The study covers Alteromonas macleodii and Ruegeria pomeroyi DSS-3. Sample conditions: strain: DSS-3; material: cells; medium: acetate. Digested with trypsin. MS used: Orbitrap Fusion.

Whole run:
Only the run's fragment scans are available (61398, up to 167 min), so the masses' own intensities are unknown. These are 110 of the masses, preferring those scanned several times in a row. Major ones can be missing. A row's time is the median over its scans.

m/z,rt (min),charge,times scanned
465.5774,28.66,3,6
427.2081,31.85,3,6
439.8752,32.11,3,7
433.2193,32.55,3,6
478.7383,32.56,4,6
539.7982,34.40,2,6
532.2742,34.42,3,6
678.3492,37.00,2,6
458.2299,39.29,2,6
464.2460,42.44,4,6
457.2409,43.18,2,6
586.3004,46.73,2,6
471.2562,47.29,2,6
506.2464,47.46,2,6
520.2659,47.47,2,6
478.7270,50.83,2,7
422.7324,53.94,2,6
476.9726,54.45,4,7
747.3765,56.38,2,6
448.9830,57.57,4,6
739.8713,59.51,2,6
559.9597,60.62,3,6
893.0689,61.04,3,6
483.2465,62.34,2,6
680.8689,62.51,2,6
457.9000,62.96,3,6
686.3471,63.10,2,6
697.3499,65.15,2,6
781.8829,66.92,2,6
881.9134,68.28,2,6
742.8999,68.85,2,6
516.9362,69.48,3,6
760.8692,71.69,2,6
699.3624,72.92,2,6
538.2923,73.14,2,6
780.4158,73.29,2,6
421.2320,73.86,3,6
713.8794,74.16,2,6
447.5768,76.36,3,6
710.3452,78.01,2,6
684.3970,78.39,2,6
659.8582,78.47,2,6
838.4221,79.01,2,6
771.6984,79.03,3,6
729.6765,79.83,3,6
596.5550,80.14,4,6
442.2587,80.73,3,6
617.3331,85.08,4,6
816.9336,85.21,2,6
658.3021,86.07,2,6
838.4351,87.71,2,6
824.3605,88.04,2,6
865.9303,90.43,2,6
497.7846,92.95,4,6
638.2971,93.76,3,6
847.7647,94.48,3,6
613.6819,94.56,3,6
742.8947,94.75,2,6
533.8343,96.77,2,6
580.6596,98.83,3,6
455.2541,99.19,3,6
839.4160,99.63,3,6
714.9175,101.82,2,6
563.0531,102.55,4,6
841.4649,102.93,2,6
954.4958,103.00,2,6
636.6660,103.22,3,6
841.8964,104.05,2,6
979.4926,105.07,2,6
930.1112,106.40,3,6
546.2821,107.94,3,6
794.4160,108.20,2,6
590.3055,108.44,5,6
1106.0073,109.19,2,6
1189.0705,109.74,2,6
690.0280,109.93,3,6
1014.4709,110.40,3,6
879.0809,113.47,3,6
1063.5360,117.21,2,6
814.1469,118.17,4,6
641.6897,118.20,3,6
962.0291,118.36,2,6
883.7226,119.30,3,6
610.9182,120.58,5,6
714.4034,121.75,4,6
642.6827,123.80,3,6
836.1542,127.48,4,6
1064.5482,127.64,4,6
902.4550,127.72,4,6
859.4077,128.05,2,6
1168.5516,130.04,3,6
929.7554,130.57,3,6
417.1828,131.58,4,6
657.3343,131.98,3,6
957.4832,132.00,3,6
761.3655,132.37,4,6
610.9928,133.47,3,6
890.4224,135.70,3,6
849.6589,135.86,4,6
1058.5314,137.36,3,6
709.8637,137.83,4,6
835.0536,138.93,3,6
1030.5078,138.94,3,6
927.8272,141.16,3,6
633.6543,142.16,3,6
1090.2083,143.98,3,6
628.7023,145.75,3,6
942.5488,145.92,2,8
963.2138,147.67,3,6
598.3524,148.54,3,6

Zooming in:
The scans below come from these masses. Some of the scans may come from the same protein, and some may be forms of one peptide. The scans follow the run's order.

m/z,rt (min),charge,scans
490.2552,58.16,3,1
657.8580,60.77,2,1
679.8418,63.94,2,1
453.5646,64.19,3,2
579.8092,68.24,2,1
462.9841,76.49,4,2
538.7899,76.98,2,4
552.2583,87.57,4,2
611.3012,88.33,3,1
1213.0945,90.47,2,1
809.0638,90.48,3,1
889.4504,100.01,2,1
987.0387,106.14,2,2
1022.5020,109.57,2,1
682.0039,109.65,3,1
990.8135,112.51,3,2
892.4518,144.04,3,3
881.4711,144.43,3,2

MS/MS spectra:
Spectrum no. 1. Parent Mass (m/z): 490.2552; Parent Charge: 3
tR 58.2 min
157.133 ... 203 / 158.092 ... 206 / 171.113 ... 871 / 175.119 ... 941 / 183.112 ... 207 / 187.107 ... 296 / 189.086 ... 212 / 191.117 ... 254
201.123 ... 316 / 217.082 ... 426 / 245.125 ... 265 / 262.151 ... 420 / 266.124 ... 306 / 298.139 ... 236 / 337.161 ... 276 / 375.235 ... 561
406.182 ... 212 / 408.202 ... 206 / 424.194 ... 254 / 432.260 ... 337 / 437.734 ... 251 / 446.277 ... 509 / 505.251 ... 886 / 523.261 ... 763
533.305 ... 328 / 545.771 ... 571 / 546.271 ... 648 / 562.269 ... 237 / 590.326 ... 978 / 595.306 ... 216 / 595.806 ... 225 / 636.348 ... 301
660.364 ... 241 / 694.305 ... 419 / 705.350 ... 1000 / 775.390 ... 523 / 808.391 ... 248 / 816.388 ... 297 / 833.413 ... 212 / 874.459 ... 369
Call: AGHASVLQDGSALSR
Chance of being right: 99%
Ion assignments: 158.092 y1-NH3; 175.119 y1; 183.112 internal LS-H2O; 187.107 internal SV; 201.123 internal LS; 245.125 y2-NH3; 262.151 y2; 266.124 b3; 337.161 b4; 375.235 y3; 406.182 b5-H2O; 408.202 y8-H2O²⁺; 424.194 b5; 446.277 y4; 505.251 b6-H2O; 523.261 b6; 533.305 y5; 590.326 y6; 595.306 b13-H2O²⁺; 595.806 b13-H2O²⁺ iso1; 636.348 b7; 705.350 y7; 816.388 y8-NH3; 833.413 y8

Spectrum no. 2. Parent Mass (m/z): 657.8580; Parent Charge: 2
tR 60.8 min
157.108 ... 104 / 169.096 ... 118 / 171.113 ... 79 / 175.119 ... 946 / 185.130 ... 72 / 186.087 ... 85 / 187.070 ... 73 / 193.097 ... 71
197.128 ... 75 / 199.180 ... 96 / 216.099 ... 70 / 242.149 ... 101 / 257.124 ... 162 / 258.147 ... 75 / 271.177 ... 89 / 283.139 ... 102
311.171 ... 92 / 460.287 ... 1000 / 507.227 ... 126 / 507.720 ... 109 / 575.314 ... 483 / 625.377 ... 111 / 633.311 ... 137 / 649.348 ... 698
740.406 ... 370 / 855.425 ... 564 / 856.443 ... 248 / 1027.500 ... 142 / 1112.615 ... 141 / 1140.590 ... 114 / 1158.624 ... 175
Call: RGQAVLDDTALR
Chance of being right: 99%
Ion assignments: 157.108 y1-H2O; 171.113 internal AV; 175.119 y1; 185.130 internal AL; 186.087 internal GQ; 257.124 internal GQA; 271.177 y2-NH3; 460.287 y4; 575.314 y5; 625.377 b6; 649.348 prec-NH3²⁺; 740.406 b7; 855.425 b8; 1027.500 b10; 1140.590 b11; 1158.624 y11

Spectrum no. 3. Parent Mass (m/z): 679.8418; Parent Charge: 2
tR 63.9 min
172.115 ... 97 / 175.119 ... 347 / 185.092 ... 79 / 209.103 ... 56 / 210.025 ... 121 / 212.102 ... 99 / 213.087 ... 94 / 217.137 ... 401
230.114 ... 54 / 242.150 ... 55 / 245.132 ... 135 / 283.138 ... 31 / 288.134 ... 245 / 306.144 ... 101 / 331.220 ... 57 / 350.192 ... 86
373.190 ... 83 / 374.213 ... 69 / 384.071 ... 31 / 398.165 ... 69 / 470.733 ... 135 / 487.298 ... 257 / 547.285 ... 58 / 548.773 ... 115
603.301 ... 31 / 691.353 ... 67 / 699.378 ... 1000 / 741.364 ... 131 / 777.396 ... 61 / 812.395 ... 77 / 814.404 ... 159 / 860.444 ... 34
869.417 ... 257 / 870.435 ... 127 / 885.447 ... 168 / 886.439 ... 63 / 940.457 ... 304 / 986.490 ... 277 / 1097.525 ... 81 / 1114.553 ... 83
Call: ASFLAGAGHSVADR
Chance of being right: 98%
Ion assignments: 175.119 y1; 242.150 internal LAG; 288.134 b3-H2O; 306.144 b3; 470.733 y10²⁺; 547.285 b6; 741.364 y7; 812.395 b9; 869.417 y9; 940.457 y10
Another precursor seems to contribute: MLQTADPDLAQR, charge 2, m/z 679.84; its peaks: 245.132 b2; 373.190 b3; 374.213 y3; 487.298 y4; 699.378 y6; 814.404 y7; 986.490 y9

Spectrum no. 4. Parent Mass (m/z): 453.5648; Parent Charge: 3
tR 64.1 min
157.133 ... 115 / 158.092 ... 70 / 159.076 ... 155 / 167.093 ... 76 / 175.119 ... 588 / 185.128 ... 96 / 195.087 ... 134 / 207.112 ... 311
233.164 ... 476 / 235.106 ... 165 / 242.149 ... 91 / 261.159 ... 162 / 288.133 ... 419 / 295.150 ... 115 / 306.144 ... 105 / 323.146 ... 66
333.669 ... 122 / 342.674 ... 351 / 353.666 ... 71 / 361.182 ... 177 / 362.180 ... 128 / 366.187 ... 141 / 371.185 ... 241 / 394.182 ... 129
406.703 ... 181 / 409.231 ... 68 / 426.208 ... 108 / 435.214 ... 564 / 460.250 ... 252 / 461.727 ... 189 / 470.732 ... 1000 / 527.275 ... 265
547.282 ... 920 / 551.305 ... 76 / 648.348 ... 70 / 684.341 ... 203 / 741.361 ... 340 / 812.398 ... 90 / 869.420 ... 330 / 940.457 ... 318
The same neutral mass as scan 3, in a different charge state and at about the same time. Shared peaks include that scan's b3, b6, b9, y1, y7, y9, y10 and y10²⁺.
Call: ASFLAGAGHSVADR
Chance of being right: 99%
Ion assignments: 157.133 internal LA-CO; 158.092 y1-NH3; 159.076 b2; 167.093 internal GH-CO; 175.119 y1; 185.128 internal LA; 195.087 internal GH; 207.112 internal SF-CO; 233.164 internal FL-CO; 235.106 internal SF; 242.149 internal LAG; 261.159 internal FL; 288.133 b3-H2O; 306.144 b3; 323.146 internal GAGH; 333.669 y6-H2O²⁺; 342.674 y6²⁺; 361.182 y3; 362.180 y7-H2O²⁺; 371.185 y7²⁺; 406.703 b9²⁺; 426.208 y9-H2O²⁺; 435.214 y9²⁺; 460.250 y4; 461.727 y10-H2O²⁺; 470.732 y10²⁺; 527.275 y11²⁺; 547.282 b6; 684.341 y6; 741.361 y7; 812.398 b9; 869.420 y9; 940.457 y10

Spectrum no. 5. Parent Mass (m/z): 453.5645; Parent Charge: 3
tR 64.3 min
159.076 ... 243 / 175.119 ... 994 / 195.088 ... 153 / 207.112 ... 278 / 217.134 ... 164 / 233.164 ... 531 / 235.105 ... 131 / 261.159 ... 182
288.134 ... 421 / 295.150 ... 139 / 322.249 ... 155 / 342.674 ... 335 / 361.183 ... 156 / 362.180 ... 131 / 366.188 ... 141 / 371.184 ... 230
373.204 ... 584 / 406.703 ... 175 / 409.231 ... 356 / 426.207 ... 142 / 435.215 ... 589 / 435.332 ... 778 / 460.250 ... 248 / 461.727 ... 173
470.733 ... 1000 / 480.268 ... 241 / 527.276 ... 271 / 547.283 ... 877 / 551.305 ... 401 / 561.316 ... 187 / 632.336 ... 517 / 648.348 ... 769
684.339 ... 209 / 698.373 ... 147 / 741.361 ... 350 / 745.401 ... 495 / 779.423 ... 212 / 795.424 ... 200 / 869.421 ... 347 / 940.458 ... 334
Same precursor as scan 4 and at about the same time. The peaks in common include scan 4's y6²⁺, y7, y7²⁺, y9, y9²⁺, y10, y10²⁺ and y11²⁺.
Call: ASFLAGAGHSVADR
Chance of being right: 99%
Ion assignments: 159.076 b2; 175.119 y1; 195.088 internal GH; 207.112 internal SF-CO; 233.164 internal FL-CO; 235.105 internal SF; 261.159 internal FL; 288.134 b3-H2O; 342.674 y6²⁺; 361.183 y3; 362.180 y7-H2O²⁺; 371.184 y7²⁺; 406.703 b9²⁺; 426.207 y9-H2O²⁺; 435.215 y9²⁺; 460.250 y4; 461.727 y10-H2O²⁺; 470.733 y10²⁺; 527.276 y11²⁺; 547.283 b6; 684.339 y6; 741.361 y7; 869.421 y9; 940.458 y10

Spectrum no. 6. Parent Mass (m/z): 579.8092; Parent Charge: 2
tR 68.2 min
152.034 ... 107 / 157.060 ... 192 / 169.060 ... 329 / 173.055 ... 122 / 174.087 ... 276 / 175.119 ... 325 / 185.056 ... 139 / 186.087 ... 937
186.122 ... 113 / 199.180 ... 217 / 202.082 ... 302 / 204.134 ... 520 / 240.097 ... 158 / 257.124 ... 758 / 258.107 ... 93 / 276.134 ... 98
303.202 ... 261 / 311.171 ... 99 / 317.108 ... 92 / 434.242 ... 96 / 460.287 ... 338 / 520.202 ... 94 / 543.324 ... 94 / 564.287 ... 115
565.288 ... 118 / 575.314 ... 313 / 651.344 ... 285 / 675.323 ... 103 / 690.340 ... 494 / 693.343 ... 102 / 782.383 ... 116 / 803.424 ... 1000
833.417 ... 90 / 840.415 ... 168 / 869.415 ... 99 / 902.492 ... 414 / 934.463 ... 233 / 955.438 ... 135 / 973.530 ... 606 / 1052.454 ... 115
Relative to scan 2, this peptide measures about 156.10 Da lighter. The peaks in common include that scan's y1, y4 and y5.
Call: GQAVLDDTALR
Chance of being right: 99%
Ion assignments: 169.060 b2-NH3; 175.119 y1; 186.087 b2; 240.097 b3-NH3; 257.124 b3; 460.287 y4; 575.314 y5; 690.340 y6; 803.424 y7; 902.492 y8; 973.530 y9

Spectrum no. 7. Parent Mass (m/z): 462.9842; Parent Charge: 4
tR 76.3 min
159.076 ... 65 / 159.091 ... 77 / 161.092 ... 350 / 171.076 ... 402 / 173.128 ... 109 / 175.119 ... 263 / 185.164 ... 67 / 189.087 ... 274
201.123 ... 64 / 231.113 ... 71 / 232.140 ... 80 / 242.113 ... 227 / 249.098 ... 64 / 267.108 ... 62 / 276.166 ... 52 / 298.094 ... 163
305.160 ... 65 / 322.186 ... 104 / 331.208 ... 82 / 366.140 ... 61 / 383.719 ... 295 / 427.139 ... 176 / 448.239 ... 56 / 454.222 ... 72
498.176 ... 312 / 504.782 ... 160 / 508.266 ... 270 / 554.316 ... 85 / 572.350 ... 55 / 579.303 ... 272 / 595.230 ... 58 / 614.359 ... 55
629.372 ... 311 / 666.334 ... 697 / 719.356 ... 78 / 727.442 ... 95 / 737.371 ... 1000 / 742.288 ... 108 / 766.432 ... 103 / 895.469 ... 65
Call: C(+57.02)HEAPFVLEHGQIVGR
Chance of being right: 99%
Ion assignments: 175.119 y1; 232.140 y2; 298.094 b2; 331.208 y3; 383.719 y7²⁺; 427.139 b3; 448.239 y8²⁺; 498.176 b4; 504.782 y9²⁺; 554.316 y10²⁺; 572.350 y5; 595.230 b5; 629.372 y6; 766.432 y7; 895.469 y8

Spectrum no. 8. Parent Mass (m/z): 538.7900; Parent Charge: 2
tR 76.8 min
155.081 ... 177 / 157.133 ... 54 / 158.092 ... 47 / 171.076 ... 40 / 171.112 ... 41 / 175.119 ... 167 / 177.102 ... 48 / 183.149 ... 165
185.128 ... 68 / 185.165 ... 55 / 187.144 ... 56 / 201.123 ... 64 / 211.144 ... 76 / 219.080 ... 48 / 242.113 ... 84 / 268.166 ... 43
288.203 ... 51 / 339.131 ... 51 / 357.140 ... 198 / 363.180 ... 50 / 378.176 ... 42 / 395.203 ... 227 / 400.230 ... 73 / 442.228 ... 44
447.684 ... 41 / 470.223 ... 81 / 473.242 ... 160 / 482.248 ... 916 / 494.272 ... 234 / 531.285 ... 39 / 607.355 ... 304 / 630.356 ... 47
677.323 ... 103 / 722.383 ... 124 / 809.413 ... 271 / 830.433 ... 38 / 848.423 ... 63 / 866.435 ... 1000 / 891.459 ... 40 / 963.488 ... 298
Call: LPGSDLVGYR
Chance of being right: 99%
Ion assignments: 155.081 internal PG; 158.092 y1-NH3; 175.119 y1; 183.149 a2; 211.144 b2; 242.113 internal PGS; 268.166 b3; 357.140 internal PGSD; 378.176 y3-NH3; 395.203 y3; 442.228 a5; 470.223 b5; 473.242 y9-H2O²⁺; 482.248 y9²⁺; 494.272 y4; 607.355 y5; 722.383 y6; 809.413 y7; 848.423 y8-H2O; 866.435 y8; 963.488 y9

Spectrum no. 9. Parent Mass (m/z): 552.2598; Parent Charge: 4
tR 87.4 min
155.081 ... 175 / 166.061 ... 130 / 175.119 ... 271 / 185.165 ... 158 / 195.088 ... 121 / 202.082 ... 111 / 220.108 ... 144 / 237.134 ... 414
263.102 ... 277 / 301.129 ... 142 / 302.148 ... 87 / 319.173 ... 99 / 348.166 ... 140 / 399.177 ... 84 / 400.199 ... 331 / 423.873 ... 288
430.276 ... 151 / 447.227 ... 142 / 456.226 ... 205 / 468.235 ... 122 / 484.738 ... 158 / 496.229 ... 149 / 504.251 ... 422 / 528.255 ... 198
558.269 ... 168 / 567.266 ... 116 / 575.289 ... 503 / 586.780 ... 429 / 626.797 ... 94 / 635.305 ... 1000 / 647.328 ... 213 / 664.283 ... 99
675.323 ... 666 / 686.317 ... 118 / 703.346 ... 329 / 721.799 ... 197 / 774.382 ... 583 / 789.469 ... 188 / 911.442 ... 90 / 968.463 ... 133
Call: VHYAGFFDPGFGHAQAGGAGSR
Chance of being right: 99%
Ion assignments: 155.081 internal PG; 175.119 y1; 195.088 internal GH; 237.134 b2; 263.102 internal FD; 301.129 internal HY; 302.148 y3-NH3; 319.173 y3; 399.177 internal GFGH; 400.199 b3; 423.873 y14³⁺; 447.227 y5; 456.226 y10²⁺; 484.738 y11²⁺; 496.229 internal PGFGH; 504.251 y6; 528.255 b5; 558.269 y12²⁺; 567.266 internal PGFGHA; 575.289 y7; 586.780 y13²⁺; 626.797 y14-NH3²⁺; 635.305 y14²⁺; 647.328 a6; 675.323 b6; 686.317 y8-NH3; 703.346 y8; 774.382 y9; 911.442 y10; 968.463 y11

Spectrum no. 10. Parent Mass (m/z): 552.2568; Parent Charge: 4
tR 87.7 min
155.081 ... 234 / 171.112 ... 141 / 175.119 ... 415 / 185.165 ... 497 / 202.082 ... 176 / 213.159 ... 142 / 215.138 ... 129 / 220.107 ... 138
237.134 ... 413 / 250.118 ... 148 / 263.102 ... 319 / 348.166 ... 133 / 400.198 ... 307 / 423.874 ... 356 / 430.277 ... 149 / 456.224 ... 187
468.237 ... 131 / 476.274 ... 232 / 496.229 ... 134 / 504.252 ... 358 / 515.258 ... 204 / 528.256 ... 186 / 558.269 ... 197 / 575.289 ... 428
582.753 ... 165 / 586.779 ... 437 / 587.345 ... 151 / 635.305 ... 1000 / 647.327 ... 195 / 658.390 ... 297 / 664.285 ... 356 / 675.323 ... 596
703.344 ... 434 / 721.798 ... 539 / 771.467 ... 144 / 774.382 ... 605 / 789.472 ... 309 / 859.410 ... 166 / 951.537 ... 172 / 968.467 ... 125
The same precursor as scan 9 and at about the same time. Shared peaks include scan 9's y8, y9, y10²⁺, y11, y12²⁺, y13²⁺, y14²⁺ and y14³⁺.
Call: VHYAGFFDPGFGHAQAGGAGSR
Chance of being right: 90%
Ion assignments: 155.081 internal PG; 175.119 y1; 237.134 b2; 263.102 internal FD; 400.198 b3; 423.874 y14³⁺; 456.224 y10²⁺; 496.229 internal PGFGH; 504.252 y6; 528.256 b5; 558.269 y12²⁺; 575.289 y7; 586.779 y13²⁺; 635.305 y14²⁺; 647.327 a6; 675.323 b6; 703.344 y8; 774.382 y9; 968.467 y11

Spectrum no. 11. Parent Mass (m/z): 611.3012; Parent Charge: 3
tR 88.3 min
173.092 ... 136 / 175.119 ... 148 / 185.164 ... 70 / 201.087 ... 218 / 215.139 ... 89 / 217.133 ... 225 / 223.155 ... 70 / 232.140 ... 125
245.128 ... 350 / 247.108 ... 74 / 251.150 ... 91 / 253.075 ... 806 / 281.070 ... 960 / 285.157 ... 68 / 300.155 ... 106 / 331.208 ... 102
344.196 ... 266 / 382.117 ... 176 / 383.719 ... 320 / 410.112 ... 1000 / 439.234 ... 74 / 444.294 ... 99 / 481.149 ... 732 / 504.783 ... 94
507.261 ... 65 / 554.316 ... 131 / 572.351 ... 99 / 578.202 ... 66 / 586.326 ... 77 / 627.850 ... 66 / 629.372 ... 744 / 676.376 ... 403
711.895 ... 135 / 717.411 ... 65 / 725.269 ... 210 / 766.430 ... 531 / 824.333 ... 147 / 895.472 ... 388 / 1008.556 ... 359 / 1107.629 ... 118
Against scan 7, this peptide measures about 17.03 Da lighter. Shared peaks include that scan's y3, y5, y6, y7, y7²⁺, y8, y9²⁺ and y10²⁺. Moved by the same mass: that scan's b2 to 281.070, b3 to 410.112, b4 to 481.149, b5 to 578.202.
Call: C(+39.99)HEAPFVLEHGQIVGR
Chance of being right: 75%
Lower-ranked matches: something else (confidence 25%)
Ion assignments: 173.092 internal EA-CO; 175.119 y1; 201.087 internal EA; 217.133 internal PF-CO; 232.140 y2; 245.128 internal PF; 253.075 a2; 281.070 b2; 331.208 y3; 344.196 internal PFV; 382.117 a3; 383.719 y7²⁺; 410.112 b3; 439.234 y8-H2O²⁺; 444.294 y4; 481.149 b4; 504.783 y9²⁺; 554.316 y10²⁺; 572.351 y5; 578.202 b5; 586.326 internal PFVLE; 627.850 y11²⁺; 629.372 y6; 676.376 y12²⁺; 711.895 y13²⁺; 725.269 b6; 766.430 y7; 824.333 b7; 895.472 y8; 1008.556 y9; 1107.629 y10

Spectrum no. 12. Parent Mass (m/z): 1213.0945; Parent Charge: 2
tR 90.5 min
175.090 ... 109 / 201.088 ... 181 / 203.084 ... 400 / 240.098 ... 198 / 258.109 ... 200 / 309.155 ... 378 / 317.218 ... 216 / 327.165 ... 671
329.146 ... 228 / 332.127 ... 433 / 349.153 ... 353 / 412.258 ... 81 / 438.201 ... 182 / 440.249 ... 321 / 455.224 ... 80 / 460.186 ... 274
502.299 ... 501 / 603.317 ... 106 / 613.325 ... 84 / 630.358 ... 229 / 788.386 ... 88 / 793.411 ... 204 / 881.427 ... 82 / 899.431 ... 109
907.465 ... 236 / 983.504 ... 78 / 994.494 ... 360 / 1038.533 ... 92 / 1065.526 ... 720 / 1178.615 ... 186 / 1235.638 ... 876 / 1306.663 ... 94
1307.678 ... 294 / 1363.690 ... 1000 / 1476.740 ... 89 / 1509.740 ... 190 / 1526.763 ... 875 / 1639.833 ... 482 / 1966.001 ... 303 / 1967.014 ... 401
Call: MAEQPTQLYGAGIASNYQGQGLK
Chance of being right: 99%
Ion assignments: 175.090 a2; 201.088 internal AE; 203.084 b2; 240.098 internal EQ-H2O; 258.109 internal EQ; 309.155 internal QPT-H2O; 317.218 y3; 327.165 internal QPT; 329.146 internal AEQ; 332.127 b3; 349.153 internal YQG; 440.249 internal PTQL; 455.224 internal QPTQ; 460.186 b4; 502.299 y5; 603.317 internal PTQLY; 613.325 y6-NH3; 630.358 y6; 793.411 y7; 881.427 b8-H2O; 899.431 b8; 907.465 y8; 983.504 y19²⁺; 994.494 y9; 1038.533 y20-H2O²⁺; 1065.526 y10; 1178.615 y11; 1235.638 y12; 1306.663 y13; 1363.690 y14; 1509.740 y15-NH3; 1526.763 y15; 1639.833 y16; 1966.001 y19; 1967.014 y19 iso1

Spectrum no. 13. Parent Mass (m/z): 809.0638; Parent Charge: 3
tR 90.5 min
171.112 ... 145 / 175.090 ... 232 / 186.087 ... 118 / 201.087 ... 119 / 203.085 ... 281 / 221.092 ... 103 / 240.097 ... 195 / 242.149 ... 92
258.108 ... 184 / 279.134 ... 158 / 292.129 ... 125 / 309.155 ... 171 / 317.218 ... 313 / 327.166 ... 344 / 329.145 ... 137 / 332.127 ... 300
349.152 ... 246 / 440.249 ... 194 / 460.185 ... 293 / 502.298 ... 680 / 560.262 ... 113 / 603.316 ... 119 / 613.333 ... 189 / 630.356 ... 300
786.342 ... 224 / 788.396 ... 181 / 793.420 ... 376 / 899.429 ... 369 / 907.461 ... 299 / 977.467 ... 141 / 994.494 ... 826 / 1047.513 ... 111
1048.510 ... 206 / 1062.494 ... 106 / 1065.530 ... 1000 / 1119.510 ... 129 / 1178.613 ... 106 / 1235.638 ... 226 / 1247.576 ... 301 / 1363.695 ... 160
The same neutral mass as scan 12, at another charge and at about the same time. Recurring here: scan 12's y6, y7, y8, y9, y10, y11, y12 and y14.
Call: MAEQPTQLYGAGIASNYQGQGLK
Chance of being right: 99%
Ion assignments: 171.112 internal GI; 175.090 a2; 186.087 internal QG; 201.087 internal AE; 203.085 b2; 221.092 internal YG; 240.097 internal EQ-H2O; 242.149 internal QL; 258.108 internal EQ; 292.129 internal YQ; 309.155 internal QPT-H2O; 317.218 y3; 327.166 internal QPT; 329.145 internal AEQ; 332.127 b3; 349.152 internal YQG; 440.249 internal PTQL; 460.185 b4; 502.298 y5; 603.316 internal PTQLY; 613.333 y6-NH3; 630.356 y6; 786.342 b7; 793.420 y7; 899.429 b8; 907.461 y8; 977.467 y9-NH3; 994.494 y9; 1047.513 y10-H2O; 1048.510 y10-NH3; 1062.494 b9; 1065.530 y10; 1119.510 b10; 1178.613 y11; 1235.638 y12; 1247.576 b12; 1363.695 y14

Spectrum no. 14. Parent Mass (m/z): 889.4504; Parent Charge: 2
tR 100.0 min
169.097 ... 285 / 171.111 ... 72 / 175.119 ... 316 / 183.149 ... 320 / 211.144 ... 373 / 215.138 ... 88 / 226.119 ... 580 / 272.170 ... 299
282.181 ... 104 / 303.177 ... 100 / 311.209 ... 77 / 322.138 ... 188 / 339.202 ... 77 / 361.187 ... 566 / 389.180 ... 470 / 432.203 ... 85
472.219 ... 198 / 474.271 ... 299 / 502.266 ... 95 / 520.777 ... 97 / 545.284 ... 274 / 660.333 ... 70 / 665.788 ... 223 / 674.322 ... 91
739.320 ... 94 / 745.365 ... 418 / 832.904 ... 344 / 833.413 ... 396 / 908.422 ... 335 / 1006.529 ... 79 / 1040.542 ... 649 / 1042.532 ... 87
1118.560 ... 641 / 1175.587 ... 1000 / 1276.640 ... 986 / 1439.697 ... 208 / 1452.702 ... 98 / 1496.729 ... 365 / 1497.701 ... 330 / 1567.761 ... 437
Call: IPAGYTGPLYAEIC(+57.02)PR
Chance of being right: 99%
Ion assignments: 169.097 internal PA; 175.119 y1; 183.149 a2; 211.144 b2; 226.119 internal PAG; 272.170 y2; 282.181 b3; 311.209 a4; 322.138 internal GYT; 339.202 b4; 389.180 internal PAGY; 432.203 y3; 474.271 a5; 502.266 b5; 545.284 y4; 660.333 b7; 674.322 y5; 745.365 y6; 832.904 y15²⁺; 833.413 y15²⁺ iso1; 908.422 y7; 1118.560 y9; 1175.587 y10; 1276.640 y11; 1439.697 y12; 1496.729 y13; 1567.761 y14

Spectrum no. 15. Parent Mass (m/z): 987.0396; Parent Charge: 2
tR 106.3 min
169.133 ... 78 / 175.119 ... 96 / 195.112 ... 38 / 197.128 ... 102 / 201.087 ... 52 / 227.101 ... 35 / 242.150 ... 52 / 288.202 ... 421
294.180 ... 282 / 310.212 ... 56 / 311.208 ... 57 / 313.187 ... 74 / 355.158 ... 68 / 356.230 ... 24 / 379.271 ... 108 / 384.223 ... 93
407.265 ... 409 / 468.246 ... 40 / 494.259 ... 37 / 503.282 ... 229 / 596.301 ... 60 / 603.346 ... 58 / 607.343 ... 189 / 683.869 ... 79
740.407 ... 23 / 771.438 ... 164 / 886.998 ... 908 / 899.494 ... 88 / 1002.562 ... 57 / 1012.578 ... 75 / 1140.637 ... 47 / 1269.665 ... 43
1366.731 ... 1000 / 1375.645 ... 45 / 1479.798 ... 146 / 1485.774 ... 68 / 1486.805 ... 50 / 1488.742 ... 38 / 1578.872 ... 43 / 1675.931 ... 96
Call: AEPPVLPEQIQPASLDLR
Chance of being right: 99%
Ion assignments: 169.133 internal PV-CO; 175.119 y1; 195.112 internal PP; 197.128 internal PV; 201.087 b2; 227.101 internal EP; 242.150 internal QI; 288.202 y2; 294.180 internal PPV; 310.212 internal PVL; 355.158 internal PEQ; 407.265 internal PPVL; 468.246 internal LPEQ; 494.259 b5; 596.301 internal PEQIQ; 603.346 y5; 607.343 b6; 683.869 y12²⁺; 740.407 y13²⁺; 771.438 y7; 886.998 y16²⁺; 899.494 y8; 1012.578 y9; 1140.637 y10; 1366.731 y12; 1578.872 y14; 1675.931 y15

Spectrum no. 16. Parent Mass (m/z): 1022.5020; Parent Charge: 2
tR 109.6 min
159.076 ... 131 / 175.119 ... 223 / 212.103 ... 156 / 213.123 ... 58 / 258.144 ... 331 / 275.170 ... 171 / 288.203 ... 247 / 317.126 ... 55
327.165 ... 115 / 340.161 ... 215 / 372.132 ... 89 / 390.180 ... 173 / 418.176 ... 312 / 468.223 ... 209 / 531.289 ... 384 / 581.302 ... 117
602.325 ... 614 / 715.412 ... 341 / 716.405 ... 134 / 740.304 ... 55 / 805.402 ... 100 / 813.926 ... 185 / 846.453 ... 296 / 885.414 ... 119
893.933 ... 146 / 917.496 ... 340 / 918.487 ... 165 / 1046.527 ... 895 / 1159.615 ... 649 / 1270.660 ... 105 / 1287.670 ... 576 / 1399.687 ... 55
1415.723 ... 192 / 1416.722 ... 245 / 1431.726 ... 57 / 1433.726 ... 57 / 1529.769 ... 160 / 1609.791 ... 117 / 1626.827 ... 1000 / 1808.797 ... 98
Call: TGVC(+57.02)PNQQIEAMIAGGEIR
Chance of being right: 99%
Ion assignments: 159.076 b2; 175.119 y1; 212.103 internal PN; 258.144 b3; 288.203 y2; 317.126 internal GVC(+57.02); 340.161 internal PNQ; 372.132 internal C(+57.02)PN; 390.180 a4; 418.176 b4; 468.223 internal PNQQ; 531.289 y5; 581.302 internal PNQQI; 602.325 y6; 715.412 y7; 740.304 b7-NH3; 805.402 y15-NH3²⁺; 813.926 y15²⁺; 846.453 y8; 885.414 y16-NH3²⁺; 893.933 y16²⁺; 917.496 y9; 1046.527 y10; 1159.615 y11; 1270.660 y12-NH3; 1287.670 y12; 1415.723 y13; 1416.722 y13 iso1; 1529.769 y14; 1609.791 y15-NH3; 1626.827 y15

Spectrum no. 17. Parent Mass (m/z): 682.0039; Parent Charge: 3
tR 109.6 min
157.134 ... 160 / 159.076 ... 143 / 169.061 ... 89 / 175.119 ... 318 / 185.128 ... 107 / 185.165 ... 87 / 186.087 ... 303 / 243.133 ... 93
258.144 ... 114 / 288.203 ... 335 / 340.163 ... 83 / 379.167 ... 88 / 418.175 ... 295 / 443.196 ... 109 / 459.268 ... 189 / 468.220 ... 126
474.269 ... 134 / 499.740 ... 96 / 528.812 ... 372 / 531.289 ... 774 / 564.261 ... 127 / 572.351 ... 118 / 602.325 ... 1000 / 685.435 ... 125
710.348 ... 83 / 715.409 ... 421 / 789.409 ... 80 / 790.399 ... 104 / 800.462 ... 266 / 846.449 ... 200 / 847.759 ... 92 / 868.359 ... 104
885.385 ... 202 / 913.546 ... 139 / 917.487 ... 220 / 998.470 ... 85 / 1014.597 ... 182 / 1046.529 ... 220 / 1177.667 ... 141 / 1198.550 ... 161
Same neutral mass as scan 16, at another charge and at about the same time. Recurring here: that scan's y1, y2, y5, y6, y7, y8, y9 and y10.
Call: TGVC(+57.02)PNQQIEAMIAGGEIR
Chance of being right: 99%
Ion assignments: 157.134 internal IA-CO; 159.076 b2; 175.119 y1; 185.128 internal IA; 186.087 internal AGG; 243.133 internal IE; 258.144 b3; 288.203 y2; 340.163 internal PNQ; 418.175 b4; 468.220 internal PNQQ; 474.269 y4; 531.289 y5; 602.325 y6; 710.348 internal PNQQIE; 715.409 y7; 846.449 y8; 868.359 b8-NH3; 885.385 b8; 917.487 y9; 998.470 b9; 1046.529 y10; 1198.550 b11

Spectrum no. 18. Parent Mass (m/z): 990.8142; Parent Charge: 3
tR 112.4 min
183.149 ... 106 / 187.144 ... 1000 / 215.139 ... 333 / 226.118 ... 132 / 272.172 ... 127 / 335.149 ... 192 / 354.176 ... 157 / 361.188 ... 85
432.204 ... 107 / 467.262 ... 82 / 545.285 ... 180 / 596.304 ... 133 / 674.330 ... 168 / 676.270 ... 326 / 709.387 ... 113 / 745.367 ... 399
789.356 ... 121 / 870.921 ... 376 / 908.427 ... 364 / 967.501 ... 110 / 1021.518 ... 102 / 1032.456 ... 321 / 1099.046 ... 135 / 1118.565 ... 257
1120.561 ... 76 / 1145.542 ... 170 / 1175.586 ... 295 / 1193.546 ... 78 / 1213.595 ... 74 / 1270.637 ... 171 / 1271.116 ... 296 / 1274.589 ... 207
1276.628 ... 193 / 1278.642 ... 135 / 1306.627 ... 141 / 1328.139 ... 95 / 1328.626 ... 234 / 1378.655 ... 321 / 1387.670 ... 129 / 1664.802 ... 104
Against scan 14, this peptide measures about 1192.53 Da heavier. The peaks in common include that scan's y3, y4, y5, y6, y7, y9, y10 and y11.
Call: TITDGGTEFDRIPAGYTGPLYAEIC(+57.02)PR
Chance of being right: 99%
Ion assignments: 187.144 a2; 215.139 b2; 226.118 internal PAG; 272.172 y2; 432.204 y3; 545.285 y4; 674.330 y5; 745.367 y6; 908.427 y7; 967.501 y17²⁺; 1021.518 y8; 1118.565 y9; 1175.586 y10; 1193.546 b11; 1213.595 b23²⁺; 1276.628 y11; 1278.642 a12; 1306.627 b12; 1328.139 y24²⁺; 1378.655 y25²⁺; 1664.802 y15

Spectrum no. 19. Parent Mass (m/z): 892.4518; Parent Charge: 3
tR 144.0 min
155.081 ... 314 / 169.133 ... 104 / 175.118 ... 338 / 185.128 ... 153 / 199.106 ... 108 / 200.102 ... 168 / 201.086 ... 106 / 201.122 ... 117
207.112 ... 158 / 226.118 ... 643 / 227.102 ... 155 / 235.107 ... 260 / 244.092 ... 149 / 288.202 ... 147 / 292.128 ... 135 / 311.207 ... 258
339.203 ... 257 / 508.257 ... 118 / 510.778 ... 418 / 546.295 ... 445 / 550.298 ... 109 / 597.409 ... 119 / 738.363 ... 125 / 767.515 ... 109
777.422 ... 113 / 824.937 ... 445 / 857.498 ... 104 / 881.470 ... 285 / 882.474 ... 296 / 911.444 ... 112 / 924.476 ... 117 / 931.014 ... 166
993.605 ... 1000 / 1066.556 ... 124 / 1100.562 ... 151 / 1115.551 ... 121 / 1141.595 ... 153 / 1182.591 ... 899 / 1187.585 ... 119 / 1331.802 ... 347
Call: EAVHIPPLYAAEMAPYLAMVGEFR
Chance of being right: 90%
Ion assignments: 175.118 y1; 201.086 b2; 226.118 y3²⁺; 508.257 y4; 510.778 b9²⁺; 546.295 b10²⁺; 550.298 b5; 738.363 y6; 857.498 b8; 1182.591 y10
Another precursor seems to contribute: IDWIATC(+57.02)LAEAVPGALPEVAPVILR, charge 3, m/z 892.16; its peaks: 288.202 y2; 597.409 y5; 767.515 y7; 993.605 y9; 1331.802 y13

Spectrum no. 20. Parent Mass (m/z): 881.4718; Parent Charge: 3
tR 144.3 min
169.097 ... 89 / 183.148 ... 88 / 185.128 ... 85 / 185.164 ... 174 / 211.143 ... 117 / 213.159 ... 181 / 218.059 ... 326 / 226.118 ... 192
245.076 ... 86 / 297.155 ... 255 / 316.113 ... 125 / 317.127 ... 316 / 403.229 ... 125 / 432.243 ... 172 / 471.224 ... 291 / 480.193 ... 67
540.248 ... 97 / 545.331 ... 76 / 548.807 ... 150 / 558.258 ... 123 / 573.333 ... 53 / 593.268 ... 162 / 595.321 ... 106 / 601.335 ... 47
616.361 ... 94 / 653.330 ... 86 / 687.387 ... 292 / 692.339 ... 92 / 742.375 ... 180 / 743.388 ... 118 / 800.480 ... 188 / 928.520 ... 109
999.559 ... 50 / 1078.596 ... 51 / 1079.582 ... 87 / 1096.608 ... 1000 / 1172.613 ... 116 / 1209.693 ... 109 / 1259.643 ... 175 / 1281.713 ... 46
Call: GC(+57.02)VYLVPLMESLALPAQINAVANAK
Chance of being right: 99%
Ion assignments: 169.097 internal PA; 183.148 internal PL-CO; 185.128 internal LA; 211.143 internal PL; 218.059 b2; 297.155 internal PAQ; 317.127 b3; 403.229 y4; 471.224 internal PLME; 480.193 b4; 548.807 y11²⁺; 558.258 internal PLMES; 573.333 y6; 593.268 b5; 595.321 internal PAQINA; 692.339 b6; 928.520 y9; 999.559 y10; 1079.582 y11-NH3; 1096.608 y11; 1209.693 y12
Another precursor seems to contribute: LVEAGIGSFAALAALSDEQIAAIDAVK, charge 3, m/z 881.81; its peaks: 213.159 b2; 432.243 y4; 545.331 y5; 616.361 y6; 800.480 y8; 1172.613 y11; 1259.643 y12

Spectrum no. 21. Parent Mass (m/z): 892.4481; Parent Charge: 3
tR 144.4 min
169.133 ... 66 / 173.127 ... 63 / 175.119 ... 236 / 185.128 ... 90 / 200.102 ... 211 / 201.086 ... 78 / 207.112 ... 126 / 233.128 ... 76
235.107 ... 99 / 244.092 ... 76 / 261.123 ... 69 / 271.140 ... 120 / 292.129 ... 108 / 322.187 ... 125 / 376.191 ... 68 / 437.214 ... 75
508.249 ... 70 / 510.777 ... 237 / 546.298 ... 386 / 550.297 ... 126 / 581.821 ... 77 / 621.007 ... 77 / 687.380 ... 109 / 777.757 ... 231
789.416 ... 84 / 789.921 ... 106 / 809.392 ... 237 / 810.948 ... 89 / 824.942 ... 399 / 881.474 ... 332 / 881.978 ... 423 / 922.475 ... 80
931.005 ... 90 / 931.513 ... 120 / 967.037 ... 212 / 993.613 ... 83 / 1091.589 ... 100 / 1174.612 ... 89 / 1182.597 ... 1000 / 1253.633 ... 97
The same precursor as scan 19 and at about the same time. The peaks in common include scan 19's b2, b5, b9²⁺, b10²⁺, y1, y4 and y10.
Call: EAVHIPPLYAAEMAPYLAMVGEFR
Chance of being right: 99%
Ion assignments: 175.119 y1; 185.128 internal LA; 201.086 b2; 207.112 internal YA-CO; 233.128 internal PY-CO; 235.107 internal YA; 261.123 internal PY; 322.187 y2; 437.214 b4; 508.249 y4; 510.777 b9²⁺; 546.298 b10²⁺; 550.297 b5; 581.821 b11²⁺; 809.392 y7; 922.475 y8; 1091.589 b10; 1182.597 y10; 1253.633 y11

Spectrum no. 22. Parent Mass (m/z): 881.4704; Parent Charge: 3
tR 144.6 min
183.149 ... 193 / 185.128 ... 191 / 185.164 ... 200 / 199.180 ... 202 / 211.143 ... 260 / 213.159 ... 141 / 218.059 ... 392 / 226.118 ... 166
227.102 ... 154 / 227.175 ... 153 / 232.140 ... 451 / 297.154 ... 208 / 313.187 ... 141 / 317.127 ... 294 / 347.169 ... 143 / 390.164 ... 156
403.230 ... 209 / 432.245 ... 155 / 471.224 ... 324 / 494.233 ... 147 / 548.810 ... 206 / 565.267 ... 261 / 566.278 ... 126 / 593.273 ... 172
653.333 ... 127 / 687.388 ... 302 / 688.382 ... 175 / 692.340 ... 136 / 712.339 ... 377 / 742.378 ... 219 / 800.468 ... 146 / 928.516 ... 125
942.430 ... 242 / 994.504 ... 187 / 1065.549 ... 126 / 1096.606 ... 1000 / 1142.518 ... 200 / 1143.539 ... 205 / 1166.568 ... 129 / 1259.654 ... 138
Same precursor as scan 20 and at about the same time. Recurring here: scan 20's b2, b3, b5, b6, y4, y9, y11 and y11²⁺.
Call: GC(+57.02)VYLVPLMESLALPAQINAVANAK
Chance of being right: 90%
Ion assignments: 218.059 b2; 297.154 internal PAQ; 313.187 internal AQI; 317.127 b3; 403.230 y4; 471.224 internal PLME; 548.810 y11²⁺; 593.273 b5; 692.340 b6; 800.468 y8; 928.516 y9; 1096.606 y11

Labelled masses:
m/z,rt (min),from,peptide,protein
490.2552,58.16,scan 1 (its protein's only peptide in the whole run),AGHASVLQDGSALSR,TRAP transporter small permease protein (Q5LSF3) (rests on one peptide)
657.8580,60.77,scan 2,RGQAVLDDTALR,2''-deoxycytidine 5''-triphosphate deaminase-like protein (Q5LQJ2)
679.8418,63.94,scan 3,ASFLAGAGHSVADR,2''-deoxycytidine 5''-triphosphate deaminase-like protein (Q5LQJ2)
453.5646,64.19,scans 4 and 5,ASFLAGAGHSVADR,2''-deoxycytidine 5''-triphosphate deaminase-like protein (Q5LQJ2)
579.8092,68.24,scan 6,GQAVLDDTALR,2''-deoxycytidine 5''-triphosphate deaminase-like protein (Q5LQJ2)
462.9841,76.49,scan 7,C(+57.02)HEAPFVLEHGQIVGR,2''-deoxycytidine 5''-triphosphate deaminase-like protein (Q5LQJ2)
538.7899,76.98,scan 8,LPGSDLVGYR,2''-deoxycytidine 5''-triphosphate deaminase-like protein (Q5LQJ2)
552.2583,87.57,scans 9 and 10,VHYAGFFDPGFGHAQAGGAGSR,2''-deoxycytidine 5''-triphosphate deaminase-like protein (Q5LQJ2)
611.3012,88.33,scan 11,C(+39.99)HEAPFVLEHGQIVGR (uncertain),"2''-deoxycytidine 5''-triphosphate deaminase-like protein (Q5LQJ2), if the peptide is right"
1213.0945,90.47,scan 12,MAEQPTQLYGAGIASNYQGQGLK,2''-deoxycytidine 5''-triphosphate deaminase-like protein (Q5LQJ2)
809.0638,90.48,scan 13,MAEQPTQLYGAGIASNYQGQGLK,2''-deoxycytidine 5''-triphosphate deaminase-like protein (Q5LQJ2)
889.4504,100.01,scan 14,IPAGYTGPLYAEIC(+57.02)PR,2''-deoxycytidine 5''-triphosphate deaminase-like protein (Q5LQJ2)
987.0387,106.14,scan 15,AEPPVLPEQIQPASLDLR,2''-deoxycytidine 5''-triphosphate deaminase-like protein (Q5LQJ2)
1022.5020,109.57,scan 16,TGVC(+57.02)PNQQIEAMIAGGEIR,2''-deoxycytidine 5''-triphosphate deaminase-like protein (Q5LQJ2)
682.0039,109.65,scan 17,TGVC(+57.02)PNQQIEAMIAGGEIR,2''-deoxycytidine 5''-triphosphate deaminase-like protein (Q5LQJ2)
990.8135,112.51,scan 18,TITDGGTEFDRIPAGYTGPLYAEIC(+57.02)PR,2''-deoxycytidine 5''-triphosphate deaminase-like protein (Q5LQJ2)
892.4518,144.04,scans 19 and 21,EAVHIPPLYAAEMAPYLAMVGEFR,2''-deoxycytidine 5''-triphosphate deaminase-like protein (Q5LQJ2)
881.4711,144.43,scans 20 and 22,GC(+57.02)VYLVPLMESLALPAQINAVANAK,2''-deoxycytidine 5''-triphosphate deaminase-like protein (Q5LQJ2)

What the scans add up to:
- Scans 2, 3, 4, 5, 6, 7, 8, 9, 10, 12, 13, 14, 15, 16, 17, 18, 19, 20, 21 and 22: 13 peptides of 2''-deoxycytidine 5''-triphosphate deaminase-like protein (SPO2498, Q5LQJ2). These scans cover residues 2-38, 48-61, 81-105, 117-143, 162-173, 200-209, 255-300, 307-322 and 328-350 of its 359 residues. Scan 11 may belong here too.